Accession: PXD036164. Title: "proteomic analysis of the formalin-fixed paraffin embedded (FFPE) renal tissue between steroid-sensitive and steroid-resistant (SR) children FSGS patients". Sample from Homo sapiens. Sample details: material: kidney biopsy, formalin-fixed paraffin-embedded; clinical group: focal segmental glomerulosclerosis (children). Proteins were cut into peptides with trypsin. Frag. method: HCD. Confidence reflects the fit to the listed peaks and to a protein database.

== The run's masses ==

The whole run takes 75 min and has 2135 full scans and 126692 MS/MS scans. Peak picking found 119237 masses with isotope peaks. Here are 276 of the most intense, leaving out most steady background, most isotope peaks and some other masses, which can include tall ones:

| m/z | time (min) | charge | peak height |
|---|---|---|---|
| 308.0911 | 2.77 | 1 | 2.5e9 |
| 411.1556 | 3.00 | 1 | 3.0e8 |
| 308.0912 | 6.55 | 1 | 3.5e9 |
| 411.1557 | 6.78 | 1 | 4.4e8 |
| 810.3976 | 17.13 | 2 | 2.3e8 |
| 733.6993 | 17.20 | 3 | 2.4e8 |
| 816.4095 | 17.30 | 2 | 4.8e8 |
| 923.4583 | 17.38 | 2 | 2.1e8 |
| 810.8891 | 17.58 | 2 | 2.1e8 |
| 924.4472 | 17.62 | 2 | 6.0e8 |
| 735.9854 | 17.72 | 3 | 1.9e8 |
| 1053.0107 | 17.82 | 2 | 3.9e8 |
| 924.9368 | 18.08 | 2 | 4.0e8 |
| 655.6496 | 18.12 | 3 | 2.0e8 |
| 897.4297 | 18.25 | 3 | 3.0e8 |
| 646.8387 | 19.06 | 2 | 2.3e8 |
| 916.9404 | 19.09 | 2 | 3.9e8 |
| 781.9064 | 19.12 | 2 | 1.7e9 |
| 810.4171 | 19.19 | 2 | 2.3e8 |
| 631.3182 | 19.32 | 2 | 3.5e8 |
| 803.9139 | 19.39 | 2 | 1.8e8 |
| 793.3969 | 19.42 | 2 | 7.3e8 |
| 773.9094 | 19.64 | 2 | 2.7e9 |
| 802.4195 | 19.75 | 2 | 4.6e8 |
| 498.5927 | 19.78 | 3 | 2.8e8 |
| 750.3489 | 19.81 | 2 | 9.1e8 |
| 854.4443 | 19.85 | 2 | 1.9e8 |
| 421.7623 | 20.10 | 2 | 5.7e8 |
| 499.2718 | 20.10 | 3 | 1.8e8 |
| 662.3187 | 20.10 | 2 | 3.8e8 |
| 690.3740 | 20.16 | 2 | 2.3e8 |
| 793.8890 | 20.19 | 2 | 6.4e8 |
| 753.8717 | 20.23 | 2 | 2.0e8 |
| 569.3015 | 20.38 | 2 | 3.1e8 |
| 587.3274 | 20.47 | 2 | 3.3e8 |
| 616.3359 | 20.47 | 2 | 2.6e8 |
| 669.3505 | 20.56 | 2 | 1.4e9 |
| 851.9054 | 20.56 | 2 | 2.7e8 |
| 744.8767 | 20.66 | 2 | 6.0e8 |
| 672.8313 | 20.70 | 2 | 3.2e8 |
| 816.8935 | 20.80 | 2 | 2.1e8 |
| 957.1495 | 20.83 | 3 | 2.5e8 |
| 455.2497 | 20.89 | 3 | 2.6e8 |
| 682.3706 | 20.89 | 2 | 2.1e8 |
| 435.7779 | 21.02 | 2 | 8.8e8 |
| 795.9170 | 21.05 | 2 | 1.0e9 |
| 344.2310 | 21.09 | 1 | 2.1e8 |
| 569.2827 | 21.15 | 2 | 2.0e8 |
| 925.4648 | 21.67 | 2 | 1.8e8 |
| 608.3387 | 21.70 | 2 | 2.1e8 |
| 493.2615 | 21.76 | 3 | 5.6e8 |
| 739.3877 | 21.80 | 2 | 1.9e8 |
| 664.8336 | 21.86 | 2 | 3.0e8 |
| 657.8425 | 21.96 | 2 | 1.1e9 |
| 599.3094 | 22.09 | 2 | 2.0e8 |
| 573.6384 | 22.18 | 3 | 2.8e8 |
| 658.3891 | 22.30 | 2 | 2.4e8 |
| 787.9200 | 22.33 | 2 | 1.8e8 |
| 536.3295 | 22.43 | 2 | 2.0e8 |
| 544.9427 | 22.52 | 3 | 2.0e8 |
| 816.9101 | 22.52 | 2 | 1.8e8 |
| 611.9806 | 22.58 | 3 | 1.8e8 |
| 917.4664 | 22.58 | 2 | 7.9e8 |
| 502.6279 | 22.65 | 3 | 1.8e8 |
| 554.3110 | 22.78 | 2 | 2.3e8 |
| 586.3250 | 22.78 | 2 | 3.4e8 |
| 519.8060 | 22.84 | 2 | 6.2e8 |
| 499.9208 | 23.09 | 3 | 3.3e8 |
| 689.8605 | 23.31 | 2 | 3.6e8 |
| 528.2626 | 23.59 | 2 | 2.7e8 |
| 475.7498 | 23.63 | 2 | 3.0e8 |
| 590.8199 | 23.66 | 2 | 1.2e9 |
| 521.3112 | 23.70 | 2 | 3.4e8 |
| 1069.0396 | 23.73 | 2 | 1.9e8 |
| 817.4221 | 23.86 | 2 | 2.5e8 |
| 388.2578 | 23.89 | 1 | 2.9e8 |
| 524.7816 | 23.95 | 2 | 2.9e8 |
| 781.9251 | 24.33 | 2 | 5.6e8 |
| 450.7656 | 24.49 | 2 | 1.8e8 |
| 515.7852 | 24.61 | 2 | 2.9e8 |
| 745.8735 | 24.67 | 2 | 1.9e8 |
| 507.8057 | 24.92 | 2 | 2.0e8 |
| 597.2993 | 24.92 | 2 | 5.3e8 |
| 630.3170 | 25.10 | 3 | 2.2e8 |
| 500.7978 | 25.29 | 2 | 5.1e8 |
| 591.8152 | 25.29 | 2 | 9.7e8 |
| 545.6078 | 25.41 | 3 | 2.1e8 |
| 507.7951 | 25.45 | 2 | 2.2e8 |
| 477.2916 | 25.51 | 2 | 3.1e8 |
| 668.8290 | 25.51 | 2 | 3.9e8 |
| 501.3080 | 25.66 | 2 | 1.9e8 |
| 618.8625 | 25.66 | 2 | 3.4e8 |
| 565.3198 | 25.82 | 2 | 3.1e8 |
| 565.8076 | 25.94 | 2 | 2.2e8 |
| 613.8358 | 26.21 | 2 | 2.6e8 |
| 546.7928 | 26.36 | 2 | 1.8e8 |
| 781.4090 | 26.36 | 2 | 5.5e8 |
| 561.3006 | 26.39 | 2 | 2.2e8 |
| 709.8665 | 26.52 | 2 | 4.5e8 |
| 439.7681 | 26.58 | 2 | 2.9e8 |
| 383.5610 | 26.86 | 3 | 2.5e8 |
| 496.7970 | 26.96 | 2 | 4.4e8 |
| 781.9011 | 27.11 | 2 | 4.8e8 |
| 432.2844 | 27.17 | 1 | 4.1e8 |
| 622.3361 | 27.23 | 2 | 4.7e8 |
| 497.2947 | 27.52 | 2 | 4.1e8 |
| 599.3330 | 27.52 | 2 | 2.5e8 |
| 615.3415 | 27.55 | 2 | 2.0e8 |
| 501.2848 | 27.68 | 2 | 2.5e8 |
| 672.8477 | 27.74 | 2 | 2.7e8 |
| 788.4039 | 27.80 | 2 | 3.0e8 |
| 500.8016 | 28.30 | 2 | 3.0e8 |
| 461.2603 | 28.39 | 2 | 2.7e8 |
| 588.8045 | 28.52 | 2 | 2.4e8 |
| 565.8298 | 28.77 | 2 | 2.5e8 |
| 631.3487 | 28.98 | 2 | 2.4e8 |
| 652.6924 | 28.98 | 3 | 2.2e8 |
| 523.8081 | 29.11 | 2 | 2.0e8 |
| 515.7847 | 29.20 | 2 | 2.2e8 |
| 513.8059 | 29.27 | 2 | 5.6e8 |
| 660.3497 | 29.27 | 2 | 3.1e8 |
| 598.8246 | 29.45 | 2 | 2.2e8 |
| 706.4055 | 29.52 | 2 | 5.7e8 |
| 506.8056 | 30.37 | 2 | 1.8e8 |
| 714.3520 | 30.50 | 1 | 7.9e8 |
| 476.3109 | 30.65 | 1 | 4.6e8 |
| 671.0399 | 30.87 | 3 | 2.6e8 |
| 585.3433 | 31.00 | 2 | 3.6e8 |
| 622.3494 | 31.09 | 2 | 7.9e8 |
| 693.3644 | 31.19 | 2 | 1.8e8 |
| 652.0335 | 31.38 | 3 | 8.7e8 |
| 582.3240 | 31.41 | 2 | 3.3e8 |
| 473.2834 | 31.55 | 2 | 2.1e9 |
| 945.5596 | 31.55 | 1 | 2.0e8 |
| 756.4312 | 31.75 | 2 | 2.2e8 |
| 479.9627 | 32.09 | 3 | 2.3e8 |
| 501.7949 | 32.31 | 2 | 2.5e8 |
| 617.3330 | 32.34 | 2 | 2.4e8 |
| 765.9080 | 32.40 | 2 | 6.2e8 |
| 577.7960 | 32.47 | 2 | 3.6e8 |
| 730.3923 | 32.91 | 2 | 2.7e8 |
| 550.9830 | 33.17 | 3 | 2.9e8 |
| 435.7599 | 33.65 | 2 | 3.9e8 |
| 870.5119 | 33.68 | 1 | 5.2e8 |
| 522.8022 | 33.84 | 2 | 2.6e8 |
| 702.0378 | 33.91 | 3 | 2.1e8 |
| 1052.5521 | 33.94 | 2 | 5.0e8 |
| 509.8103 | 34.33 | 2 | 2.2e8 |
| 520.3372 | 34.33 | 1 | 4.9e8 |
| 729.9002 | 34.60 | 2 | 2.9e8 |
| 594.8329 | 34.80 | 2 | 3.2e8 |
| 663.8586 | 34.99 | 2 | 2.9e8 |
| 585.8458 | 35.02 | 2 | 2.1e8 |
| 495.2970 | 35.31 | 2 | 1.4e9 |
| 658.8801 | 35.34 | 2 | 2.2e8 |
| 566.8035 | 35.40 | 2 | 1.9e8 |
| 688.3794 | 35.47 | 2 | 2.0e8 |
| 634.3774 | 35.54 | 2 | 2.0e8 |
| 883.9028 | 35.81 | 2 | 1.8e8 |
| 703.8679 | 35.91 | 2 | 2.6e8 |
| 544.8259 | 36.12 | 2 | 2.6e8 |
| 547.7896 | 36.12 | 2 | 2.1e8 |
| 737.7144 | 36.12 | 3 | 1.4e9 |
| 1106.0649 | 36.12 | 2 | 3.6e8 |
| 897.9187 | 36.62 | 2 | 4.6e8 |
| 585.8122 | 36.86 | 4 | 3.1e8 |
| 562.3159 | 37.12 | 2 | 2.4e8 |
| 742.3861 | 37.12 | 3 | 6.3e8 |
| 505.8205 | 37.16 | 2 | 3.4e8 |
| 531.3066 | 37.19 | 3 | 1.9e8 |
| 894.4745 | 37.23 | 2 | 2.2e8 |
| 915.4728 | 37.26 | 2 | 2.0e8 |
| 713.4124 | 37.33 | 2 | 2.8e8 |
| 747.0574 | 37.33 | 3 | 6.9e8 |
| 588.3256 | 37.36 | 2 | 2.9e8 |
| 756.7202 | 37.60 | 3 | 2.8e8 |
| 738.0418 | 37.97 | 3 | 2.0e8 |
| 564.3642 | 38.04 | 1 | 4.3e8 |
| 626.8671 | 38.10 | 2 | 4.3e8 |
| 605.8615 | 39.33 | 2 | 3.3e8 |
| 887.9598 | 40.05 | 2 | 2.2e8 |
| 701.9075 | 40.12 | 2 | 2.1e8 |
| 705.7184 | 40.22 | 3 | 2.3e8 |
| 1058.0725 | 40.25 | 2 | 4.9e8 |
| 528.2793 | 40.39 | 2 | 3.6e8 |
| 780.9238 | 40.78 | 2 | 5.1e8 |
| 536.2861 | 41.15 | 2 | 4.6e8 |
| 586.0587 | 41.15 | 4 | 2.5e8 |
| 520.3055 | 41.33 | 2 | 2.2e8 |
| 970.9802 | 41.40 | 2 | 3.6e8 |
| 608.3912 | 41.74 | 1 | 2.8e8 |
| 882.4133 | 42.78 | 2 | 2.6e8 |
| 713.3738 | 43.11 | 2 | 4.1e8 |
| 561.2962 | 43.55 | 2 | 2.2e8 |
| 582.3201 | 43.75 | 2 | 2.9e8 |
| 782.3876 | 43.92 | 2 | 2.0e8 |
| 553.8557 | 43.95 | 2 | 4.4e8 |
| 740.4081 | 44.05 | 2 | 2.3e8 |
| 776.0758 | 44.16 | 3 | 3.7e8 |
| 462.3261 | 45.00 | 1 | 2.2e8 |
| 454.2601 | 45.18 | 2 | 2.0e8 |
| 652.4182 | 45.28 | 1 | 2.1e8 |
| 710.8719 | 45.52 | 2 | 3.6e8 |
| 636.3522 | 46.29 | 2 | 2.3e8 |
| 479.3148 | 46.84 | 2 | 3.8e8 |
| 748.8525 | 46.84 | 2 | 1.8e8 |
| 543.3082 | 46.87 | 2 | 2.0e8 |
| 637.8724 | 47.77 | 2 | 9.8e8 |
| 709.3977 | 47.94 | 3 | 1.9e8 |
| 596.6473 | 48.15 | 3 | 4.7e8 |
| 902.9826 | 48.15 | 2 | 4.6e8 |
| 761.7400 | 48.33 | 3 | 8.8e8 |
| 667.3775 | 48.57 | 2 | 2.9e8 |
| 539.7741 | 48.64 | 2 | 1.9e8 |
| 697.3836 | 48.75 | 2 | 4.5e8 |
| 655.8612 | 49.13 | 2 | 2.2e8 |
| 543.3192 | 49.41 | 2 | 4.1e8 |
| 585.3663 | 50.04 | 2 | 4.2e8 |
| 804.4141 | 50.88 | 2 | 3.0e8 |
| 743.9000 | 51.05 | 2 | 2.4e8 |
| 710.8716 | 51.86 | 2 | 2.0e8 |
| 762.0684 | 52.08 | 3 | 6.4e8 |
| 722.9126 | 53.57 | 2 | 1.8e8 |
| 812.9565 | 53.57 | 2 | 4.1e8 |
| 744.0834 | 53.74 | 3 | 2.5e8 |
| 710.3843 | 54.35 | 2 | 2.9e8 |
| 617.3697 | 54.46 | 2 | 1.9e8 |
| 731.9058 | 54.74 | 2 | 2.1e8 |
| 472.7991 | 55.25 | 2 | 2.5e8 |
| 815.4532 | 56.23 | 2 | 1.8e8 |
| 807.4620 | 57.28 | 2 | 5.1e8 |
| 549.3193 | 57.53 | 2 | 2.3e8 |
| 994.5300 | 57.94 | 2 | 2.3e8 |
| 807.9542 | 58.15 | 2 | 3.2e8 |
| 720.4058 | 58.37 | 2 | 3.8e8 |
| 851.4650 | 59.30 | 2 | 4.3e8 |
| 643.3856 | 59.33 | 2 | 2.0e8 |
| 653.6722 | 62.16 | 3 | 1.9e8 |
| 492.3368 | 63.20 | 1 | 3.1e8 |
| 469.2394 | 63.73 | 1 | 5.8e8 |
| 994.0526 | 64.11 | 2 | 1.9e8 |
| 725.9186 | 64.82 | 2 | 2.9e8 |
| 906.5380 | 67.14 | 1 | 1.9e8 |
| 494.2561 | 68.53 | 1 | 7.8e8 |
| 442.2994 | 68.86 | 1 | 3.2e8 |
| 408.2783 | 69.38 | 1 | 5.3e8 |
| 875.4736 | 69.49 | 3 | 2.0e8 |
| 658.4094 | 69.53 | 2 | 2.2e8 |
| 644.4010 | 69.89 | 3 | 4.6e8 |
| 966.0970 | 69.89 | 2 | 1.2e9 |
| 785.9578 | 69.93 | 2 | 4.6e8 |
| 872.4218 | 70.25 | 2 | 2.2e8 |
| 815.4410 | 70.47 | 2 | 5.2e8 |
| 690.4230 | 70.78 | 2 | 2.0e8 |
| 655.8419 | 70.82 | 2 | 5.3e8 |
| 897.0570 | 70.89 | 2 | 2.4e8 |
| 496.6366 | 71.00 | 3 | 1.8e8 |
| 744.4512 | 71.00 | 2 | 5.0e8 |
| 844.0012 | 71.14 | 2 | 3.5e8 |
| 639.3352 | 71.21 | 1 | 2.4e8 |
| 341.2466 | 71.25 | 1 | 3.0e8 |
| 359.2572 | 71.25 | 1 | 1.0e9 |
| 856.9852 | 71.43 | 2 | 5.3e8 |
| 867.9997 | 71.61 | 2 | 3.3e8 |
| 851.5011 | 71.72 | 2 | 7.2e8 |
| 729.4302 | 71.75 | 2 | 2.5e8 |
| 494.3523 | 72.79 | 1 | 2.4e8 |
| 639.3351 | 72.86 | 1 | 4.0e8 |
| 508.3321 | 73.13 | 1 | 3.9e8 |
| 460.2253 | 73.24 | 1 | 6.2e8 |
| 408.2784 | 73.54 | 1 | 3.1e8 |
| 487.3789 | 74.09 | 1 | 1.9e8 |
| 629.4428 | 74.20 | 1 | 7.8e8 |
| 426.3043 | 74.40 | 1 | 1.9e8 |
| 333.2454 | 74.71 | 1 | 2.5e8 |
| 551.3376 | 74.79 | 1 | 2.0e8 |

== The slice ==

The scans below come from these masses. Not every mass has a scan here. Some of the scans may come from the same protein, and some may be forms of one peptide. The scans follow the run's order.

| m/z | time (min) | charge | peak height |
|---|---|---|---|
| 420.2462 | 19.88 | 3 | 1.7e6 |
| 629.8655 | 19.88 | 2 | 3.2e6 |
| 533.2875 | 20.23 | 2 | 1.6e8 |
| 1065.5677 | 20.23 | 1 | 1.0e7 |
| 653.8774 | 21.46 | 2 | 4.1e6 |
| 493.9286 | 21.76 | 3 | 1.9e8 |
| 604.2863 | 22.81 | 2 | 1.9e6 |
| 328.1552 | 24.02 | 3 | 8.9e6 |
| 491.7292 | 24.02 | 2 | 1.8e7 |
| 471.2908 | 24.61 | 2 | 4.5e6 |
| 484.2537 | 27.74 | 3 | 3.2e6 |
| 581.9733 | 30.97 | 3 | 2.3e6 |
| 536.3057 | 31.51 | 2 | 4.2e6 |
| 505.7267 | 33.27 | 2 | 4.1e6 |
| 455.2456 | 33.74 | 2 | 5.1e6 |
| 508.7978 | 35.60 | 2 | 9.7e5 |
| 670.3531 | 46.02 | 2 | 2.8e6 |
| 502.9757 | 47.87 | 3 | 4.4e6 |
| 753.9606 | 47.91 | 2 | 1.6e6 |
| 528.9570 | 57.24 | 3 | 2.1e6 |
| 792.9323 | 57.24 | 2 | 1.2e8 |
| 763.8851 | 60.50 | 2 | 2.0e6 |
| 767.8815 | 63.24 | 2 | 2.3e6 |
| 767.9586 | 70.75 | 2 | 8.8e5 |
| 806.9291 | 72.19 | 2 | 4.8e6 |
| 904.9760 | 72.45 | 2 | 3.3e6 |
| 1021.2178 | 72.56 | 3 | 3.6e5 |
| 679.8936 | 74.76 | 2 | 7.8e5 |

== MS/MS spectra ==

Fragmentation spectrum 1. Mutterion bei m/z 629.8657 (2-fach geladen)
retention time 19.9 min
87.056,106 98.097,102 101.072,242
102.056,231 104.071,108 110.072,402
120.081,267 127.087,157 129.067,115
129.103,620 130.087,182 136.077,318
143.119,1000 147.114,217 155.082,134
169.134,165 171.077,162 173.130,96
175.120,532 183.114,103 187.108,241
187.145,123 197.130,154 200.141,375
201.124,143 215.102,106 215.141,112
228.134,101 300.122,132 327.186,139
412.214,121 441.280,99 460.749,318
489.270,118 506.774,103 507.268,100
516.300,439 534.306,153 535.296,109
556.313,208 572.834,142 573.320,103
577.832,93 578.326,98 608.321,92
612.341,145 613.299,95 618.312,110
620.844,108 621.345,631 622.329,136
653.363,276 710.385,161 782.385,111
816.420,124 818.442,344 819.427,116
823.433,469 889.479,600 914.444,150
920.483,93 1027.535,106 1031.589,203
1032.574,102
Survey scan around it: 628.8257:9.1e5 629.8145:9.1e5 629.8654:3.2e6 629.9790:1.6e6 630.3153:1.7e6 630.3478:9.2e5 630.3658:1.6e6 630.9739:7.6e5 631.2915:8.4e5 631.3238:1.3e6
Annotation: 175.12 (y1 +R), 489.27 (y4 +NSL), 618.31 (y5 +E), 818.44 (y7 +SL), 889.48 (y8 +A), 1031.59 (y9 +K[+14.0157]), 516.30 (y9++), 572.83 (y10++ +L), 228.13 (b2 +NL), 441.28 (b4 +K[+14.0157]A), 87.06 (a1), 200.14 (a2), 620.84 (prec-H2O++), 621.35 (prec-NH3++), 102.06 (immonium E)
Candidate sequences: {"NLK[+14.0157]ASLENSLR": "90%"}
From: Keratin, type I cytoskeletal 18 (KRT18, P05783) (or a close relative)

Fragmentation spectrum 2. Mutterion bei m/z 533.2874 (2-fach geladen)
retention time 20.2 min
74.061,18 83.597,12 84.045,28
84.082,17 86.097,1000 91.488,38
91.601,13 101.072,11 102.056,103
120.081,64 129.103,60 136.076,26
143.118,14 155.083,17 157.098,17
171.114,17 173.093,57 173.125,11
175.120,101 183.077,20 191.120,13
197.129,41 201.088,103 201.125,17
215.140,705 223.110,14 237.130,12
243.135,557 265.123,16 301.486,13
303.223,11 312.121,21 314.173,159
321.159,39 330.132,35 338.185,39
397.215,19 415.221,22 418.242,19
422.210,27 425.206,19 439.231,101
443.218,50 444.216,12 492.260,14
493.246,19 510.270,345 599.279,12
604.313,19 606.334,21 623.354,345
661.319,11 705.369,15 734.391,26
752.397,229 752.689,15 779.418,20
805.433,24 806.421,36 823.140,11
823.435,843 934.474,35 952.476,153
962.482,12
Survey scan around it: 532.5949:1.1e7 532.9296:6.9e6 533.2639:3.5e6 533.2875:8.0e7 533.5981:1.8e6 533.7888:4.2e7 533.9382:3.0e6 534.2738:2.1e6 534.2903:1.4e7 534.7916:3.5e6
Annotation: 175.12 (y1 +R), 338.19 (y2 +Y), 439.23 (y3 +T), 510.27 (y4 +A), 623.35 (y5 +I), 752.40 (y6 +E), 823.44 (y7 +A), 952.48 (y8 +E), 243.14 (b2 +LE), 314.17 (b3 +A), 443.22 (b4 +E), 321.16 (y2-NH3), 422.21 (y3-NH3), 492.26 (y4-H2O), 493.25 (y4-NH3), 606.33 (y5-NH3), 734.39 (y6-H2O), 805.43 (y7-H2O), 934.47 (y8-H2O), 425.21 (b4-H2O), 215.14 (a2), 415.22 (a4), 155.08 (AT-H2O internal), 173.09 (AT internal), 183.08 (EA-H2O internal), 201.09 (EA internal), 312.12 (EAE-H2O internal), 330.13 (EAE internal), 74.06 (immonium T), 84.05 (immonium E-H2O), 86.10 (immonium L/I), 102.06 (immonium E), 136.08 (immonium Y)
Candidate sequences: {"LEAEIATYR": "99%"}
From: Keratin, type I cytoskeletal 18 (KRT18, P05783) (or a close relative)

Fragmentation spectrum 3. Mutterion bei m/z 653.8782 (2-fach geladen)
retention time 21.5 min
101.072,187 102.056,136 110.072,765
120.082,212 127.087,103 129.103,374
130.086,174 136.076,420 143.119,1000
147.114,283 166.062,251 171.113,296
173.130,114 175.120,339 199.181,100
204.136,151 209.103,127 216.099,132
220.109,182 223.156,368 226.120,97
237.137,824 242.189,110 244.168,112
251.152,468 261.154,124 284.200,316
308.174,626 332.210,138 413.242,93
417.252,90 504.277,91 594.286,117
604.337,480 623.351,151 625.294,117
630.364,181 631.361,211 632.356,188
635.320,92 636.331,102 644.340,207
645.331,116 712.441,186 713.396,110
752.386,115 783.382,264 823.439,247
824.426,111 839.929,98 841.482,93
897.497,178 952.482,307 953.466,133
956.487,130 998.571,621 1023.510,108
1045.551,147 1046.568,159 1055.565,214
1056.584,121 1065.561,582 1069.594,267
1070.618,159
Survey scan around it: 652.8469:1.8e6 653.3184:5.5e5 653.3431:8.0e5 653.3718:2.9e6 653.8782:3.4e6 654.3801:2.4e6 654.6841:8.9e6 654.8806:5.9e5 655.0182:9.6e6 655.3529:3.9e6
Relative to scan 2, this peptide measures about 241.18 Da heavier. The peaks in common include that scan's y1, y5, y6, y7 and y8.
Annotation: 175.12 (y1 +R), 623.35 (y5), 752.39 (y6 +E), 823.44 (y7 +A), 952.48 (y8 +E), 1065.56 (y9 +L), 604.34 (y10++ +K[+14.0157]), 242.19 (b2 +VK[+14.0157]), 102.06 (immonium E), 136.08 (immonium Y)
Candidate sequences: {"VK[+14.0157]LEAEIATYR": "90%", "VHAPGLNLSGVGGK via the M+1 peak": "5%"}
The evidence is split between these peptides.
From: Keratin, type I cytoskeletal 18 (KRT18, P05783) (or a close relative)

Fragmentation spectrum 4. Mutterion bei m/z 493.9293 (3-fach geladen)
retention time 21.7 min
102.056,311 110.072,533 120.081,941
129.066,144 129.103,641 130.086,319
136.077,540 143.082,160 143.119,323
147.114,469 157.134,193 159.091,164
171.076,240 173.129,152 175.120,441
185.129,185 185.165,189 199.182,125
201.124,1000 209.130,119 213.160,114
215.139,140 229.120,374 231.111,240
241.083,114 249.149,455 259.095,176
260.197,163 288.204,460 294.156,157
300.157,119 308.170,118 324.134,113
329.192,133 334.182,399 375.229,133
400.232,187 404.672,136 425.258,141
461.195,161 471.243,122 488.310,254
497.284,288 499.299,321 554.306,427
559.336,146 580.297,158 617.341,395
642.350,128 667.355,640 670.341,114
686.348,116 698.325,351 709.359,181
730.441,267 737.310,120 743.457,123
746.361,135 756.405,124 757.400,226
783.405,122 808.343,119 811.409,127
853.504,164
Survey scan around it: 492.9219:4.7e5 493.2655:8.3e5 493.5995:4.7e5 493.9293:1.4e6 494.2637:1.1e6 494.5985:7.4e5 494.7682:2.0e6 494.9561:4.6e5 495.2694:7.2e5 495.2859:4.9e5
Annotation: 147.11 (y1 +K), 375.23 (y3 +VE), 488.31 (y4 +L), 559.34 (y5 +A), 743.46 (y7 +AI), 324.13 (b2 +EH[+57.0215]), 461.20 (b3 +H), 737.31 (b5 +FE), 808.34 (b6 +A), 404.67 (b6++), 129.10 (y1-H2O), 130.09 (y1-NH3), 667.36 (y11-NH3++), 102.06 (a1), 110.07 (immonium H), 120.08 (immonium F)
Candidate sequences: {"EH[+57.0215]HFEAIALVEK": "60%", "EHH[+57.0215]FEAIALVEK": "5%", "E[+57.0215]HHFEAIALVEK": "5%"}
Positional isomers that this scan does not fully resolve.
From: Aflatoxin B1 aldehyde reductase member 2 (AKR7A2, O43488), if the peptide is right

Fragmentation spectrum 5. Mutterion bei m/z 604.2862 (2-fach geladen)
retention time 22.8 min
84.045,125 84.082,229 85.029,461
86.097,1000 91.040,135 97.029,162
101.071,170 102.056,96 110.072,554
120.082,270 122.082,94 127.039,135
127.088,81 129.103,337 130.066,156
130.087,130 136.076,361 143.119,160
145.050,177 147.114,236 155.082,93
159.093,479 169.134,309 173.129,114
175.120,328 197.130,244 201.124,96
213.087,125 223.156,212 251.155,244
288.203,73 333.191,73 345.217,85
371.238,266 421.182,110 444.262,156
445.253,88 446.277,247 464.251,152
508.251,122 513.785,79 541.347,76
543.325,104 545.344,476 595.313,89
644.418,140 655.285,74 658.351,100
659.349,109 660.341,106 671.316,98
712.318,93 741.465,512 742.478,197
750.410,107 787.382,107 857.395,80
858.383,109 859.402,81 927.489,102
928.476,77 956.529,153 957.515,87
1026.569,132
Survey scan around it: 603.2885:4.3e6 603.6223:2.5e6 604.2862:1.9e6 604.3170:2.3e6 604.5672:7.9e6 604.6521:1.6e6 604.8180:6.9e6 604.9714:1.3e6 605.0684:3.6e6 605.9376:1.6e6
Annotation: 147.11 (y1 +K), 333.19 (y2 +W), 787.38 (y6), 213.09 (b2 +[+27.9949]-SP), 421.18 (b4 +AH), 655.29 (b6 +YA), 712.32 (b7 +G), 129.10 (y1-H2O), 130.09 (y1-NH3), 84.08 (immonium K-NH3), 110.07 (immonium H), 136.08 (immonium Y), 159.09 (immonium W)
Candidate sequences: {"[+27.9949]-SPAHYAGYWK": "45%", "S[+27.9949]PAHYAGYWK": "10%"}
Positional isomers that this scan does not fully resolve.
From: Enoyl-CoA delta isomerase 1, mitochondrial (ECI1, P42126), if the peptide is right

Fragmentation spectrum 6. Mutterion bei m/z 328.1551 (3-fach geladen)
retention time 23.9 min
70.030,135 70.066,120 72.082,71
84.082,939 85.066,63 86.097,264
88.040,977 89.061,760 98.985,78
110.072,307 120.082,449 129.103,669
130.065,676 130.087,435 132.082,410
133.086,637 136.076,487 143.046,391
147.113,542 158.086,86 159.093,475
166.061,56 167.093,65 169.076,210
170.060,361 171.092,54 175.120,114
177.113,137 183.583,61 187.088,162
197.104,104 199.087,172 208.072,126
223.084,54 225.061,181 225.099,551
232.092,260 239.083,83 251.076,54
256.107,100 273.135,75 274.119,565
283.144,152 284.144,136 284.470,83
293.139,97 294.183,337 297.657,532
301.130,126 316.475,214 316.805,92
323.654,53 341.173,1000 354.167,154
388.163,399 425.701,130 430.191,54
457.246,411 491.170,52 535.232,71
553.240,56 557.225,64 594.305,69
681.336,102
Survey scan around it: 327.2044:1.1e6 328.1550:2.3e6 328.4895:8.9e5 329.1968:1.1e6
Annotation: 147.11 (y1 +K), 294.18 (y2 +F), 457.25 (y3 +Y), 594.31 (y4 +H), 297.66 (y4++), 681.34 (y5 +S), 341.17 (y5++), 129.10 (y1-H2O), 130.09 (y1-NH3), 425.70 (y6-NH3++), 88.04 (a1), 274.12 (a2), 197.10 (SH-CO internal), 225.10 (SH internal), 273.14 (HY-CO internal), 301.13 (HY internal), 388.16 (SHY internal), 535.23 (SHYF internal), 84.08 (immonium K-NH3), 110.07 (immonium H), 120.08 (immonium F), 136.08 (immonium Y), 159.09 (immonium W)
Candidate sequences: {"DWSHYFK": "99%"}
From: Keratin, type I cytoskeletal 18 (KRT18, P05783) (or a close relative)

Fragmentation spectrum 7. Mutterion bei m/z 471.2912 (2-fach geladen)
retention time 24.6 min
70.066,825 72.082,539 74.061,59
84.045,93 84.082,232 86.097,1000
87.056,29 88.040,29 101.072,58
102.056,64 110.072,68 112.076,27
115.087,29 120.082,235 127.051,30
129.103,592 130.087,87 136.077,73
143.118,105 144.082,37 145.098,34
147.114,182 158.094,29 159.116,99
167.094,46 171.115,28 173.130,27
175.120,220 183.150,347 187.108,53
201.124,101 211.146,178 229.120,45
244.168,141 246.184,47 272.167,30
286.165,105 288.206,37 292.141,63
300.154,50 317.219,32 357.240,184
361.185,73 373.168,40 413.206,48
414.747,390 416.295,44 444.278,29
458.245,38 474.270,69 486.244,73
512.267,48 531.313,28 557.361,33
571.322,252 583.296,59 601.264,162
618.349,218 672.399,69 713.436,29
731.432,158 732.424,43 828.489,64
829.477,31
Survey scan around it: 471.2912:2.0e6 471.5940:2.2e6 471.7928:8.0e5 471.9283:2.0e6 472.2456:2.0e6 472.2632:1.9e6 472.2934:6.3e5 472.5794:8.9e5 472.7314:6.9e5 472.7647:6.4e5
Annotation: 147.11 (y1 +K), 246.18 (y2 +V), 317.22 (y3 +A), 416.30 (y4 +V), 531.31 (y5 +D), 618.35 (y6 +S), 731.43 (y7 +L), 828.49 (y8 +P), 414.75 (y8++), 211.15 (b2 +LP), 129.10 (y1-H2O), 130.09 (y1-NH3), 183.15 (a2), 143.12 (VA-CO internal), 171.12 (VA internal), 173.13 (LS-CO internal), 201.12 (LS internal), 413.21 (PLSD internal), 70.07 (immonium P), 72.08 (immonium V), 84.08 (immonium K-NH3), 86.10 (immonium L/I), 88.04 (immonium D)
Candidate sequences: {"LPLSDVAVK": "99%"}
From: Nesprin-2 (SYNE2, Q8WXH0)

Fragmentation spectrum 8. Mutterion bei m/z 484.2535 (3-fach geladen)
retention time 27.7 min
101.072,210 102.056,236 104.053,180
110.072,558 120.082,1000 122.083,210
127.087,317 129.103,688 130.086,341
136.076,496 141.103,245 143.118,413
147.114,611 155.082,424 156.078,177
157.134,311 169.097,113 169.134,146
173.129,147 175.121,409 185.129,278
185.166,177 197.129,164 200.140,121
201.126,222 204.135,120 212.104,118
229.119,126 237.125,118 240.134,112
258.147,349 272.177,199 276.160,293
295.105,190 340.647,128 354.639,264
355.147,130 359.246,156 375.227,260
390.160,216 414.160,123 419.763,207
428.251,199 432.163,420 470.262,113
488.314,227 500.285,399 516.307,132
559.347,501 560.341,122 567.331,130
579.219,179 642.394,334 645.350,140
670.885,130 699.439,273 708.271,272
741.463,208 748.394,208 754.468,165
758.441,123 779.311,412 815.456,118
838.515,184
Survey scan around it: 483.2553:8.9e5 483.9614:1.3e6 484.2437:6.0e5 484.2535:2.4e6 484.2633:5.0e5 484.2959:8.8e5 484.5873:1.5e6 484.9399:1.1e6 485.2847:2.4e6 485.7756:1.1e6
Annotation: 147.11 (y1 +K), 276.16 (y2 +E), 375.23 (y3 +V), 488.31 (y4 +L), 559.35 (y5 +A), 295.11 (b2 +[+27.9949]-EH), 432.16 (b3 +H), 708.27 (b5 +FE), 354.64 (b5++), 779.31 (b6 +A), 390.16 (b6++), 129.10 (y1-H2O), 130.09 (y1-NH3), 258.15 (y2-H2O), 428.25 (y8-NH3++), 414.16 (b3-H2O), 102.06 (immonium E), 110.07 (immonium H), 120.08 (immonium F)
Candidate sequences: {"[+27.9949]-EHHFEAIALVEK": "75%"}
From: Aflatoxin B1 aldehyde reductase member 2 (AKR7A2, O43488), if the peptide is right

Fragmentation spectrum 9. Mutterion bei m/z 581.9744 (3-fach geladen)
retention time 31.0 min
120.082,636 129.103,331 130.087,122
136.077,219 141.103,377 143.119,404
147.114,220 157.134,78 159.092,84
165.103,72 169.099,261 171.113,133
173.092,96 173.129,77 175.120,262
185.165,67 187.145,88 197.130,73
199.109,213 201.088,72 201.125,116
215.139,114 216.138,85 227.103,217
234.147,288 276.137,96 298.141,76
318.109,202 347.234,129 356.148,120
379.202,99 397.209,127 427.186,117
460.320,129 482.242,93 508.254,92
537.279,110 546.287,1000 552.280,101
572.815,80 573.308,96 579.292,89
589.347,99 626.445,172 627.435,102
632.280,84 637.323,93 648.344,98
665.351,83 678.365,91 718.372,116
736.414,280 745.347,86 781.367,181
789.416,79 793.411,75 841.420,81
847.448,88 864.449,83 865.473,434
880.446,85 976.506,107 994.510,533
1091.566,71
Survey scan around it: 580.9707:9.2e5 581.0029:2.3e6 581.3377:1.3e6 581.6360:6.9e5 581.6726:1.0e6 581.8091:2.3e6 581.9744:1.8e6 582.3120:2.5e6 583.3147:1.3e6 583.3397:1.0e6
Annotation: 147.11 (y1 +K), 781.37 (y7), 880.45 (y8 +V), 552.28 (b5), 665.35 (b6 +L), 793.41 (b7 +Q), 397.21 (b7++), 864.45 (b8 +A), 130.09 (y1-NH3), 847.45 (b8-NH3), 136.08 (immonium Y)
Candidate sequences: {"IHSVDLQAVGLEDYGK": "90%"}
From: Acyl-CoA dehydrogenase family member 10 (ACAD10, Q6JQN1)

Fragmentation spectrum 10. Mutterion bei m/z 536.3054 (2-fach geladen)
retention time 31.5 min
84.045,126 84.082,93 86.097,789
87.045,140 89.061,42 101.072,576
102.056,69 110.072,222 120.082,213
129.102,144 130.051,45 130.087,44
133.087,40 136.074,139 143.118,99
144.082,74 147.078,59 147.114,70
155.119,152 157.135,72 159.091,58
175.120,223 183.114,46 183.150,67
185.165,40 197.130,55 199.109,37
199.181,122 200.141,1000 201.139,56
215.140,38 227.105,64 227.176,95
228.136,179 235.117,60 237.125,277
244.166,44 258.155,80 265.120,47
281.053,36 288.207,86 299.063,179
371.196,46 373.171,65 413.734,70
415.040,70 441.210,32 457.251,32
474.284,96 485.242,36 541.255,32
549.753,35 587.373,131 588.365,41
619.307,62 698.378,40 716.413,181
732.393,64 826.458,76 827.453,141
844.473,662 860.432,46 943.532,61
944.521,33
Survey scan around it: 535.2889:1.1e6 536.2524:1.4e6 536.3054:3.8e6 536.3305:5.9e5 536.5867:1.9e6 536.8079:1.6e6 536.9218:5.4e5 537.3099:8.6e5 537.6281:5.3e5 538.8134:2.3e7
Annotation: 175.12 (y1 +R), 288.21 (y2 +L), 474.28 (y3 +W), 587.37 (y4 +L), 716.41 (y5 +E), 844.47 (y6 +Q), 943.53 (y7 +V), 228.14 (b2 +[+57.0215]-AV), 485.24 (b4 +QE), 457.25 (y3-NH3), 826.46 (y6-H2O), 827.45 (y6-NH3), 413.73 (y6-H2O++), 101.07 (a1), 200.14 (a2), 371.20 (QEL internal), 84.05 (immonium E-H2O), 86.10 (immonium L/I), 102.06 (immonium E), 159.09 (immonium W)
Candidate sequences: {"[+57.0215]-AVQELWLR": "80%"}
From: Enoyl-CoA delta isomerase 1, mitochondrial (ECI1, P42126), if the peptide is right

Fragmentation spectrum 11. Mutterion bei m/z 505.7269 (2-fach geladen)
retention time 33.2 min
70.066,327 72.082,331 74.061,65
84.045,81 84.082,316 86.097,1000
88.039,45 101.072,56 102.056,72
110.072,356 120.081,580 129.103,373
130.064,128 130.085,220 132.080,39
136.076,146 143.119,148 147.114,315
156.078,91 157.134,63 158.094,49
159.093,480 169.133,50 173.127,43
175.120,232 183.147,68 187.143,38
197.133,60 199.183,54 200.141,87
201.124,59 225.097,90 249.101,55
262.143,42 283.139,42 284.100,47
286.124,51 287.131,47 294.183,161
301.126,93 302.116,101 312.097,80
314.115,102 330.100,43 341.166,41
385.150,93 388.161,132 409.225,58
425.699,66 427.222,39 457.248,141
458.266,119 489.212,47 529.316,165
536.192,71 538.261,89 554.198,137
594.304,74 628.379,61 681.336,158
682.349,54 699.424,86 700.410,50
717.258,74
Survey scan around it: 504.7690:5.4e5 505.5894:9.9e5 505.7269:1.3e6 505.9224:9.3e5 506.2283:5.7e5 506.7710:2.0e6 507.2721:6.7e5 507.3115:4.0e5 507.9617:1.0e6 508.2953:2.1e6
Annotation: nothing assigned
Candidate sequences: no confident match

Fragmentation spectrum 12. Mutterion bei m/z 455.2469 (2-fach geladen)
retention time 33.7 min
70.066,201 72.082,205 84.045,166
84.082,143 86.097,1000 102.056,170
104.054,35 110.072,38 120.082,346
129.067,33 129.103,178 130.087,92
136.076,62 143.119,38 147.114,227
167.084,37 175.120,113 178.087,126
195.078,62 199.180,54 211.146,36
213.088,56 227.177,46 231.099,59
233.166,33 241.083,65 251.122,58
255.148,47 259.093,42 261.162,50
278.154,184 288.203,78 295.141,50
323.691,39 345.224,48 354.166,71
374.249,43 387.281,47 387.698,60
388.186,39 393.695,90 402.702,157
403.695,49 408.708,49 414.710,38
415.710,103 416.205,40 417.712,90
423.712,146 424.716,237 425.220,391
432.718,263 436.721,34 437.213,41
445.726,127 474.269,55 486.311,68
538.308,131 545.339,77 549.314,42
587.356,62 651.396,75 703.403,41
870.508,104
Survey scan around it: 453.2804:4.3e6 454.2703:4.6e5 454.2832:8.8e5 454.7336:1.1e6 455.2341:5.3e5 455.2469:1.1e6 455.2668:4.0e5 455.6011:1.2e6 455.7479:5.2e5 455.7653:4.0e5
Annotation: 147.11 (y1 +K), 278.15 (y2 +M), 425.22 (y3 +F), 538.31 (y4 +L), 651.40 (y5 +L), 259.09 (b2 +EE), 129.10 (y1-H2O), 130.09 (y1-NH3), 241.08 (b2-H2O), 354.17 (b3-H2O), 102.06 (a1), 231.10 (a2), 199.18 (LL-CO internal), 227.18 (LL internal), 233.17 (LF-CO internal), 261.16 (LF internal), 84.05 (immonium E-H2O), 84.08 (immonium K-NH3), 86.10 (immonium L/I), 104.05 (immonium M), 120.08 (immonium F)
Candidate sequences: {"EELLFMK": "99%"}
From: Keratin, type I cytoskeletal 18 (KRT18, P05783) (or a close relative)

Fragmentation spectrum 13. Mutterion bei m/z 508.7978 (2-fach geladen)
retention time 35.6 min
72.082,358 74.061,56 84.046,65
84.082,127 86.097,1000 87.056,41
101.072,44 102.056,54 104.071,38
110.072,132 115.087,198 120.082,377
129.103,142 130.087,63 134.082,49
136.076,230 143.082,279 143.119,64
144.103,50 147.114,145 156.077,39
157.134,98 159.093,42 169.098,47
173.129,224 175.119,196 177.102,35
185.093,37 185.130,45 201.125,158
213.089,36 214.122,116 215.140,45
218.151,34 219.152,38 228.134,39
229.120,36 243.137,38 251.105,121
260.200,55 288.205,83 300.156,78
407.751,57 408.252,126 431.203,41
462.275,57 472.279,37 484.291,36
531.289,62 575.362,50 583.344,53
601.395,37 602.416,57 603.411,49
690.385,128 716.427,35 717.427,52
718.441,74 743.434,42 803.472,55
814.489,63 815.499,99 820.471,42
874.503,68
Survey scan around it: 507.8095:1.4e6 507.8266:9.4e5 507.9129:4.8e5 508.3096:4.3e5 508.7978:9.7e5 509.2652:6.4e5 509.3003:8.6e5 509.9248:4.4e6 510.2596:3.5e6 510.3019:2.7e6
Annotation: 147.11 (y1 +K), 260.20 (y2 +I), 462.28 (y4 +AM), 575.36 (y5 +I), 690.39 (y6 +D), 803.47 (y7 +L), 874.50 (y8 +A), 143.08 (b2 +AA), 214.12 (b3 +A), 129.10 (y1-H2O), 130.09 (y1-NH3), 115.09 (a2), 300.16 (ALD internal), 84.08 (immonium K-NH3), 86.10 (immonium L/I)
Candidate sequences: {"AAALDIAMIK": "99%"}
From: Acyl-CoA dehydrogenase family member 10 (ACAD10, Q6JQN1)

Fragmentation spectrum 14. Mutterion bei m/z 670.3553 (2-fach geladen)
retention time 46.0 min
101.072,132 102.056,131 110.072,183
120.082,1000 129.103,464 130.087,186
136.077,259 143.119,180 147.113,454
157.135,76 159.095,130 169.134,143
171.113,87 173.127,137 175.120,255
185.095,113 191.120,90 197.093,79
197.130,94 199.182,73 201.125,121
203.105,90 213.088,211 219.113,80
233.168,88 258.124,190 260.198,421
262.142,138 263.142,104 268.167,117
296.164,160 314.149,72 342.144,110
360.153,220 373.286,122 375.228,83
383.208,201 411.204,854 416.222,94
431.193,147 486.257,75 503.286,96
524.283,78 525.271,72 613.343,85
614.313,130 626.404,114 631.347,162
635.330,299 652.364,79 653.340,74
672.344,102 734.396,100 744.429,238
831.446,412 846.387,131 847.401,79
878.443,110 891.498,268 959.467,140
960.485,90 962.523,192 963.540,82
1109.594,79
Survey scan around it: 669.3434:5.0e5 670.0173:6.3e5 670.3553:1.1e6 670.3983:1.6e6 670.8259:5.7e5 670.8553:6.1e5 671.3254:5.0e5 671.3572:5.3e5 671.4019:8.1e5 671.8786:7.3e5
Annotation: 147.11 (y1 +K), 262.14 (y2 +D), 375.23 (y3 +L), 503.29 (y4 +Q), 631.35 (y5 +Q), 744.43 (y6 +I), 891.50 (y7 +F), 962.52 (y8 +A), 1109.59 (y9 +F), 129.10 (y1-H2O), 130.09 (y1-NH3), 486.26 (y4-NH3), 613.34 (y5-H2O), 614.31 (y5-NH3), 213.09 (b2-H2O), 360.15 (b3-H2O), 431.19 (b4-H2O), 102.06 (a1), 203.11 (a2), 101.07 (immonium Q), 120.08 (immonium F)
Candidate sequences: {"ETFAFIQQLDK": "99%"}
From: Nesprin-2 (SYNE2, Q8WXH0)

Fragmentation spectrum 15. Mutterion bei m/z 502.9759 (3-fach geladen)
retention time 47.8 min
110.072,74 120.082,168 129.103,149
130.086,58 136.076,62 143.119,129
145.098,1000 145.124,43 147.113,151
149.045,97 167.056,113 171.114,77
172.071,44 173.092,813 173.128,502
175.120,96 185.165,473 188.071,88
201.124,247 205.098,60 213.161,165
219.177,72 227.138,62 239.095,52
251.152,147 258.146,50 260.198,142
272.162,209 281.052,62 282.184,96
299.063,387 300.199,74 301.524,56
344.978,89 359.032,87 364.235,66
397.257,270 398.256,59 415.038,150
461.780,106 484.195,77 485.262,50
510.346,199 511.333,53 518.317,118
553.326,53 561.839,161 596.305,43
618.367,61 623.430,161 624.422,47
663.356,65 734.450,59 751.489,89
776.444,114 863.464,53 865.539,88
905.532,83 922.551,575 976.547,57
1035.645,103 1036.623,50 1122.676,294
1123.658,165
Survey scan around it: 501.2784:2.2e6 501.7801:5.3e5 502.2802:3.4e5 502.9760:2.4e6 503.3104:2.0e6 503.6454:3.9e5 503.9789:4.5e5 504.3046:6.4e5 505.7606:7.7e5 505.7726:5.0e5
Annotation: 147.11 (y1 +K), 260.20 (y2 +L), 397.26 (y3 +H), 510.35 (y4 +L), 623.43 (y5 +L), 751.49 (y6 +Q), 865.54 (y7 +N), 922.55 (y8 +G), 461.78 (y8++), 1035.65 (y9 +I), 518.32 (y9++), 1122.68 (y10 +S), 561.84 (y10++), 618.37 (y11++ +I), 173.09 (b2 +TA), 272.16 (b3 +V), 129.10 (y1-H2O), 130.09 (y1-NH3), 734.45 (y6-NH3), 905.53 (y8-NH3), 553.33 (y10-NH3++), 145.10 (a2), 143.12 (AV-CO internal), 171.11 (AV internal), 172.07 (GN internal), 173.13 (IS-CO internal), 185.17 (VI-CO internal), 201.12 (IS internal), 213.16 (VI internal), 251.15 (LH internal), 258.15 (SIG internal), 364.24 (LLH internal), 110.07 (immonium H)
Candidate sequences: {"TAVISIGNQLLHLK": "99%"}
From: Nesprin-2 (SYNE2, Q8WXH0)

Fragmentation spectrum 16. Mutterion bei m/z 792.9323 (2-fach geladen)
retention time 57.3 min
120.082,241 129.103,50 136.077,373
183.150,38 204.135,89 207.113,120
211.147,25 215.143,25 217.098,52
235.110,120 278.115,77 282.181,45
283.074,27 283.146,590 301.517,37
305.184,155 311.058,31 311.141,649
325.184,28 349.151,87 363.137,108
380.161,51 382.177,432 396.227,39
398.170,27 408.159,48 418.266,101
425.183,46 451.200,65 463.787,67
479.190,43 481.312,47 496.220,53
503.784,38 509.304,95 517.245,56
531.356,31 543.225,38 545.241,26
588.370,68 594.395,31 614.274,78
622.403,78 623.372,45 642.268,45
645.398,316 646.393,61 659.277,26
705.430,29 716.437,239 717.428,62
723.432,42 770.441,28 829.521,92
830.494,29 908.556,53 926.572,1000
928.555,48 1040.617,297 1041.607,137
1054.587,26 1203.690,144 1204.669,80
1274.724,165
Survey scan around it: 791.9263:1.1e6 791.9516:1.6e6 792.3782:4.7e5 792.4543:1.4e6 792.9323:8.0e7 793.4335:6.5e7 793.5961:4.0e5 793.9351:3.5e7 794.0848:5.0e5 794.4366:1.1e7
Annotation: 204.14 (y2 +GK), 305.18 (y3 +T), 418.27 (y4 +L), 531.36 (y5 +L), 588.37 (y6 +G), 645.40 (y7 +G), 716.44 (y8 +A), 829.52 (y9 +L), 926.57 (y10 +P), 463.79 (y10++), 1040.62 (y11 +N), 1203.69 (y12 +Y), 1274.72 (y13 +A), 311.14 (b2 +FY), 382.18 (b3 +A), 545.24 (b4 +Y), 659.28 (b5 +N), 129.10 (y1-H2O), 908.56 (y10-H2O), 642.27 (b5-NH3), 283.15 (a2), 517.25 (a4), 183.15 (PL-CO internal), 207.11 (YA-CO internal), 211.15 (PL internal), 235.11 (YA internal), 278.12 (YN internal), 282.18 (PLA internal), 349.15 (AYN internal), 396.23 (NPLA internal), 120.08 (immonium F), 136.08 (immonium Y)
Candidate sequences: {"FYAYNPLAGGLLTGK": "99%"}
From: Aflatoxin B1 aldehyde reductase member 2 (AKR7A2, O43488) (or a close relative)

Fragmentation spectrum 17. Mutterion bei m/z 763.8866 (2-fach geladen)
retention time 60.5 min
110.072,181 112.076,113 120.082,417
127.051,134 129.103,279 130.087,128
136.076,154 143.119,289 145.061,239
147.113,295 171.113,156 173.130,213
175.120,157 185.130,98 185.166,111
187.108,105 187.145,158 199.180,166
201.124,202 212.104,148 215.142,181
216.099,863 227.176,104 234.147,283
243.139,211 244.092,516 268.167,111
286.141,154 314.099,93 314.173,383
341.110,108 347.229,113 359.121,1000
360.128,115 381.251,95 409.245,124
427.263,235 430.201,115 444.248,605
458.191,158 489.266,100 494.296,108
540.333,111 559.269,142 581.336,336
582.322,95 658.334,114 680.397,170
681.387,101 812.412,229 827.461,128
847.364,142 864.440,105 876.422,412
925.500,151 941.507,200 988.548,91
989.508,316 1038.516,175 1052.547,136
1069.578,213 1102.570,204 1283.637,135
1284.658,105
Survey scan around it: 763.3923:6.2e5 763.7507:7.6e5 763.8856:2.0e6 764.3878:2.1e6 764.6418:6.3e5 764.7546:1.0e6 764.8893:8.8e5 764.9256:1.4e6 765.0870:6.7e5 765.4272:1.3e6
Annotation: 147.11 (y1 +K), 234.15 (y2 +S), 347.23 (y3 +I), 494.30 (y4 +F), 581.34 (y5 +S), 680.40 (y6 +V), 827.46 (y7 +F), 941.51 (y8 +N), 1069.58 (y9 +Q), 244.09 (b2 +[+57.0215]-DA), 359.12 (b3 +D), 458.19 (b4 +V), 847.36 (b7 +QNF), 129.10 (y1-H2O), 130.09 (y1-NH3), 1052.55 (y9-NH3), 341.11 (b3-H2O), 145.06 (a1), 216.10 (a2), 173.13 (IS-CO internal), 187.11 (VS internal), 201.12 (IS internal), 286.14 (ADV internal), 120.08 (immonium F)
Candidate sequences: {"[+57.0215]-DADVQNFVSFISK": "65%", "D[+57.0215]ADVQNFVSFISK": "5%"}
Positional isomers that this scan does not fully resolve.
From: Enoyl-CoA delta isomerase 1, mitochondrial (ECI1, P42126), if the peptide is right

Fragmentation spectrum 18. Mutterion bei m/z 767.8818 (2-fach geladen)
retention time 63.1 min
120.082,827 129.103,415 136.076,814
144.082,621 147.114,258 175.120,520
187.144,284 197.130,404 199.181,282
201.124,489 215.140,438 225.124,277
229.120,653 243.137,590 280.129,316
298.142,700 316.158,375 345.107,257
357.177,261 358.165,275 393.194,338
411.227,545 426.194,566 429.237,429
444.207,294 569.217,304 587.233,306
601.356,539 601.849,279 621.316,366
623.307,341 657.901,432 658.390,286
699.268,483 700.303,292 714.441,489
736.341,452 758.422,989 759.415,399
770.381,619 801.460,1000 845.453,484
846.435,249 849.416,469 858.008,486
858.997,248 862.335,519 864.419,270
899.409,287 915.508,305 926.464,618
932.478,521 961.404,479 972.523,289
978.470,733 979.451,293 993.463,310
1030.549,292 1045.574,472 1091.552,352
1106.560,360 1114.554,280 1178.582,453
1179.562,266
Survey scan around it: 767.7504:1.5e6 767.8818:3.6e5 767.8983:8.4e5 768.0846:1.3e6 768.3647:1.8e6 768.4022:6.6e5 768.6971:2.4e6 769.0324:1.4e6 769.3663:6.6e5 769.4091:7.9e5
Annotation: 175.12 (y1 +R), 393.19 (y3 +SM), 621.32 (y5 +LD), 736.34 (y6 +D), 849.42 (y7 +I), 978.47 (y8 +E), 1091.55 (y9 +L), 1178.58 (y10 +S), 229.12 (b2 +[+27.9949]-TV), 357.18 (b3 +Q), 444.21 (b4 +S), 426.19 (b4-H2O), 201.12 (a2), 358.17 (EID internal)
Candidate sequences: {"[+27.9949]-TVQSLEIDLDSMR": "80%"}
From: Keratin, type I cytoskeletal 18 (KRT18, P05783) (or a close relative), if the peptide is right

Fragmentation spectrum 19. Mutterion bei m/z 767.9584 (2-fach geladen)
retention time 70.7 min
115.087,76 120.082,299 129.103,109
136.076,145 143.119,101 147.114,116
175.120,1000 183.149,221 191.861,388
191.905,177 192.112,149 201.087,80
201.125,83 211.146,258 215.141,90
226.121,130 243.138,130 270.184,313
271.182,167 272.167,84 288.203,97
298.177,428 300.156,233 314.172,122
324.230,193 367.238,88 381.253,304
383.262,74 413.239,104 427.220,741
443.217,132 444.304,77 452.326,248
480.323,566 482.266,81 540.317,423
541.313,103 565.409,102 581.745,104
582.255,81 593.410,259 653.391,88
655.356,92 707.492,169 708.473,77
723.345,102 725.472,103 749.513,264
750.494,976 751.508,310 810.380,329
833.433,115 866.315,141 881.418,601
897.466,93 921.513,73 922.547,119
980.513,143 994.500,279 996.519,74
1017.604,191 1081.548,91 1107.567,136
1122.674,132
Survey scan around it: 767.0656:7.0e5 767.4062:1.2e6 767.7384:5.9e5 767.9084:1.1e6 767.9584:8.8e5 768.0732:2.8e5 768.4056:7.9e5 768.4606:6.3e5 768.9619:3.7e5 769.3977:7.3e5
Annotation: nothing assigned
Candidate sequences: no peptide assigned

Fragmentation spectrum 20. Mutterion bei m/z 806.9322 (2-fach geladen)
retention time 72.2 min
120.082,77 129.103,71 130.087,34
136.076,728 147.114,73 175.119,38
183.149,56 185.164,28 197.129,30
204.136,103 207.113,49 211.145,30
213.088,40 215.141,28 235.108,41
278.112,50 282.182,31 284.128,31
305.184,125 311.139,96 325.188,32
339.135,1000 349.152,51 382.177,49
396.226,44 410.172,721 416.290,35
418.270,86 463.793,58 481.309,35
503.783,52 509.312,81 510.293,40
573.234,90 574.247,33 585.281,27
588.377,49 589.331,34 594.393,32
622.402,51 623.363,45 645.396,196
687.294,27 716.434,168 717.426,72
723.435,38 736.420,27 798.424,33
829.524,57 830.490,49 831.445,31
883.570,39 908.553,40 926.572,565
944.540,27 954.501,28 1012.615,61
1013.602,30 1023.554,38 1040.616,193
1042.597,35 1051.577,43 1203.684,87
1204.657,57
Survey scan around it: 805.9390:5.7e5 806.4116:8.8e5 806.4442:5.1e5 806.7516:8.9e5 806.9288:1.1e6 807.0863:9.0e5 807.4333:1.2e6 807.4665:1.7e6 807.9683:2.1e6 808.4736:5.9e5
Relative to scan 16, this peptide measures about 28.00 Da heavier. Shared peaks include scan 16's y6, y7, y8, y9, y10, y10++, y11 and y12. Moved by the same mass: that scan's b2 to 339.14, b3 to 410.17, b4 to 573.23.
Annotation: 147.11 (y1 +K), 204.14 (y2 +G), 305.18 (y3 +T), 418.27 (y4 +L), 588.38 (y6 +GL), 645.40 (y7 +G), 716.43 (y8 +A), 829.52 (y9 +L), 926.57 (y10 +P), 463.79 (y10++), 1040.62 (y11 +N), 1203.68 (y12 +Y), 339.14 (b2 +[+27.9949]-FY), 410.17 (b3 +A), 573.23 (b4 +Y), 129.10 (y1-H2O), 130.09 (y1-NH3), 908.55 (y10-H2O), 311.14 (a2), 382.18 (a3), 183.15 (PL-CO internal), 197.13 (LT-H2O internal), 207.11 (YA-CO internal), 211.15 (PL internal), 215.14 (LT internal), 235.11 (YA internal), 282.18 (PLA internal), 325.19 (NPL internal), 349.15 (AYN internal), 396.23 (NPLA internal), 509.31 (PLAGGL internal), 120.08 (immonium F), 136.08 (immonium Y)
Candidate sequences: {"[+27.9949]-FYAYNPLAGGLLTGK": "90%"}
From: Aflatoxin B1 aldehyde reductase member 2 (AKR7A2, O43488) (or a close relative)

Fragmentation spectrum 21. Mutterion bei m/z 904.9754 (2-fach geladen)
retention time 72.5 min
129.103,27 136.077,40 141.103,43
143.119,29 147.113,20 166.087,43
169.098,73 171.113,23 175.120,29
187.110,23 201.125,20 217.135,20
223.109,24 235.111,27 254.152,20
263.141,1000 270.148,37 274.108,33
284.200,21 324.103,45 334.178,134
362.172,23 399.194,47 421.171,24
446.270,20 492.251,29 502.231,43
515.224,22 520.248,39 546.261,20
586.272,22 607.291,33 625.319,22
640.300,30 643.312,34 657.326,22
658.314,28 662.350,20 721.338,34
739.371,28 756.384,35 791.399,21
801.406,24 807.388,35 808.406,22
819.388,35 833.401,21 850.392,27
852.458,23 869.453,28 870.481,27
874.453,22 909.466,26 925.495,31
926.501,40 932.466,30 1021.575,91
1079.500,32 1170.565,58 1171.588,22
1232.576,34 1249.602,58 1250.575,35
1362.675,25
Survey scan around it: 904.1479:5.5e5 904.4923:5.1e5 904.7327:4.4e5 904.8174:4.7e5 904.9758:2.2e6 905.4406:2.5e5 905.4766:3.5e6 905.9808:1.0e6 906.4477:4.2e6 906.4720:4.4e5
Annotation: 166.09 (y1 +F), 263.14 (y2 +P), 334.18 (y3 +A), 324.10 (b2 +YC[+57.0215]), 607.29 (b5 +IGL), 721.34 (b6 +N), 850.39 (b7 +E), 1079.50 (b9 +TQ), 1249.60 (b11 +LG), 1362.68 (b12 +I), 1232.58 (b11-NH3), 141.10 (AP-CO internal), 143.12 (IG-CO internal), 169.10 (AP internal), 171.11 (IG internal), 284.20 (IGL internal), 136.08 (immonium Y)
Candidate sequences: {"YC[+57.0215]IGLNETQLGIIAPF": "99%"}
From: Enoyl-CoA delta isomerase 1, mitochondrial (ECI1, P42126)

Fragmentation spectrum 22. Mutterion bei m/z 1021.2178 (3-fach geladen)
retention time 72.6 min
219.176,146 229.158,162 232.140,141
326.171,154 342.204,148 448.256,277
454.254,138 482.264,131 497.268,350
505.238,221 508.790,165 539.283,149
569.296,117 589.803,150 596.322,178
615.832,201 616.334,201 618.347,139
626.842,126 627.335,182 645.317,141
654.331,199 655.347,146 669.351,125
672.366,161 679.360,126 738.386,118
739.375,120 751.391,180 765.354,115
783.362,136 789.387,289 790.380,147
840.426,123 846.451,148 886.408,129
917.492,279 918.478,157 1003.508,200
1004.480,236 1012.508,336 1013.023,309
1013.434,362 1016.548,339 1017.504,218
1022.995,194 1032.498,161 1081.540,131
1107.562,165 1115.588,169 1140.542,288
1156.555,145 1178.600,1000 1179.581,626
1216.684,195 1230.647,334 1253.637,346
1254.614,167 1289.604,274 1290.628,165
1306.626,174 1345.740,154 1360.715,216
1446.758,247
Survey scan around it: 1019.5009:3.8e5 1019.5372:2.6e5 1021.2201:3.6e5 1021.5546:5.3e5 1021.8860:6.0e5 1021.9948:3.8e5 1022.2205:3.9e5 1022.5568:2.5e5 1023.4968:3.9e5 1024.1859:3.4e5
Annotation: nothing assigned
Candidate sequences: no confident match

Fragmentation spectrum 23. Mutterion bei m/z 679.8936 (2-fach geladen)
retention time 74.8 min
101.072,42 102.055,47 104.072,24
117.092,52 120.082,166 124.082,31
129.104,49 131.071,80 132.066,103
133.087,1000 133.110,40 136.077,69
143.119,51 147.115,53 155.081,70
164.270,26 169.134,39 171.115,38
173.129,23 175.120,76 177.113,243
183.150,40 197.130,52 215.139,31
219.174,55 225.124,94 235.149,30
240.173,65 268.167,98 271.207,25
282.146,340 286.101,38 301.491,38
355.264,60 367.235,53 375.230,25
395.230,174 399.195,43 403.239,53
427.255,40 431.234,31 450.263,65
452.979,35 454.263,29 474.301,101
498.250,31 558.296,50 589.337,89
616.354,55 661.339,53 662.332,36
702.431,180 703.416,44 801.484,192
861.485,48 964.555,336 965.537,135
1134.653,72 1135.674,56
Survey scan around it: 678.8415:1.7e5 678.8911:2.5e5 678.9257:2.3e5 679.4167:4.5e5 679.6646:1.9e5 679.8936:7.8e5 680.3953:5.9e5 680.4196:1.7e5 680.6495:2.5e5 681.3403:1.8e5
Annotation: 175.12 (y1 +R), 474.30 (y4 +SIV), 589.34 (y5 +D), 801.48 (y7 +VI), 964.56 (y8 +Y), 1134.65 (y10 +GL), 616.35 (y11++ +P), 225.12 (b2 +[+27.9949]-VP), 282.15 (b3 +G), 395.23 (b4 +L), 558.30 (b5 +Y), 197.13 (a2), 367.24 (a4), 268.17 (PGL internal), 136.08 (immonium Y)
Candidate sequences: {"[+27.9949]-VPGLYVIDSIVR": "90%"}
From: SR-related and CTD-associated factor 4 (SCAF4, O95104) (or a close relative)

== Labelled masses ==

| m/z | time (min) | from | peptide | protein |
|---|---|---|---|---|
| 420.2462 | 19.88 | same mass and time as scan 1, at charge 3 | NLK[+14.0157]ASLENSLR | KRT18 (or a close relative) |
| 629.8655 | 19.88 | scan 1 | NLK[+14.0157]ASLENSLR | KRT18 (or a close relative) |
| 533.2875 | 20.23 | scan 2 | LEAEIATYR | KRT18 (or a close relative) |
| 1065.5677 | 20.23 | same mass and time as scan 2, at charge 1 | LEAEIATYR | KRT18 (or a close relative) |
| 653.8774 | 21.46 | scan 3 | VK[+14.0157]LEAEIATYR | KRT18 (or a close relative) |
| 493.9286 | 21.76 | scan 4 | EH[+57.0215]HFEAIALVEK (uncertain) | AKR7A2, if the peptide is right |
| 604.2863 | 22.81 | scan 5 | [+27.9949]-SPAHYAGYWK (only a guess) | ECI1, if the peptide is right |
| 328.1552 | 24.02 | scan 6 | DWSHYFK | KRT18 (or a close relative) |
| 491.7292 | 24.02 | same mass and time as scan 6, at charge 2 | DWSHYFK | KRT18 (or a close relative) |
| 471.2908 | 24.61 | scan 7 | LPLSDVAVK | SYNE2 |
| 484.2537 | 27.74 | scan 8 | [+27.9949]-EHHFEAIALVEK (uncertain) | AKR7A2, if the peptide is right |
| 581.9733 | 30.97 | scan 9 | IHSVDLQAVGLEDYGK | ACAD10 |
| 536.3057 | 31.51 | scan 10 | [+57.0215]-AVQELWLR (uncertain) | ECI1, if the peptide is right |
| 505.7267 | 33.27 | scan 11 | unassigned | - |
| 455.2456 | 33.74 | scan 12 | EELLFMK | KRT18 (or a close relative) |
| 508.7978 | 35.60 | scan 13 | AAALDIAMIK | ACAD10 |
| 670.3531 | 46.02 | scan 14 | ETFAFIQQLDK | SYNE2 |
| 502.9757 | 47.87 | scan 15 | TAVISIGNQLLHLK | SYNE2 |
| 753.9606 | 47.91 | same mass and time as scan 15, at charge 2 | TAVISIGNQLLHLK | SYNE2 |
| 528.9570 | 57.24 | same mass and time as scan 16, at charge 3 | FYAYNPLAGGLLTGK | AKR7A2 (or a close relative) |
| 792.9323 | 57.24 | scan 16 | FYAYNPLAGGLLTGK | AKR7A2 (or a close relative) |
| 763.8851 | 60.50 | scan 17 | [+57.0215]-DADVQNFVSFISK (uncertain) | ECI1, if the peptide is right |
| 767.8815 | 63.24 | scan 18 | [+27.9949]-TVQSLEIDLDSMR (uncertain) | KRT18 (or a close relative), if the peptide is right |
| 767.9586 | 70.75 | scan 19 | unassigned | - |
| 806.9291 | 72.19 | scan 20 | [+27.9949]-FYAYNPLAGGLLTGK | AKR7A2 (or a close relative) |
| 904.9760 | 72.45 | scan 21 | YC[+57.0215]IGLNETQLGIIAPF | ECI1 |
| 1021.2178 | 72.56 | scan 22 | unassigned | - |
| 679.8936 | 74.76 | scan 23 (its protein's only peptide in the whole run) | [+27.9949]-VPGLYVIDSIVR | SCAF4 (or a close relative) (rests on one peptide) |

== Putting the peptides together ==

- Scans 1, 2, 3, 6 and 12: 5 peptides of Keratin, type I cytoskeletal 18 (KRT18, P05783). These scans cover residues 125-131, 208-214, 315-325 and 371-381 of its 430 residues. Scan 18 may belong here too.
- Scans 7, 14 and 15: 3 peptides of Nesprin-2 (SYNE2, Q8WXH0). These scans cover residues 5006-5019, 5558-5566 and 6019-6029 of its 6885 residues.
- Scans 9 and 13: 2 peptides of Acyl-CoA dehydrogenase family member 10 (ACAD10, Q6JQN1). These scans cover residues 398-413 and 988-997 of its 1059 residues.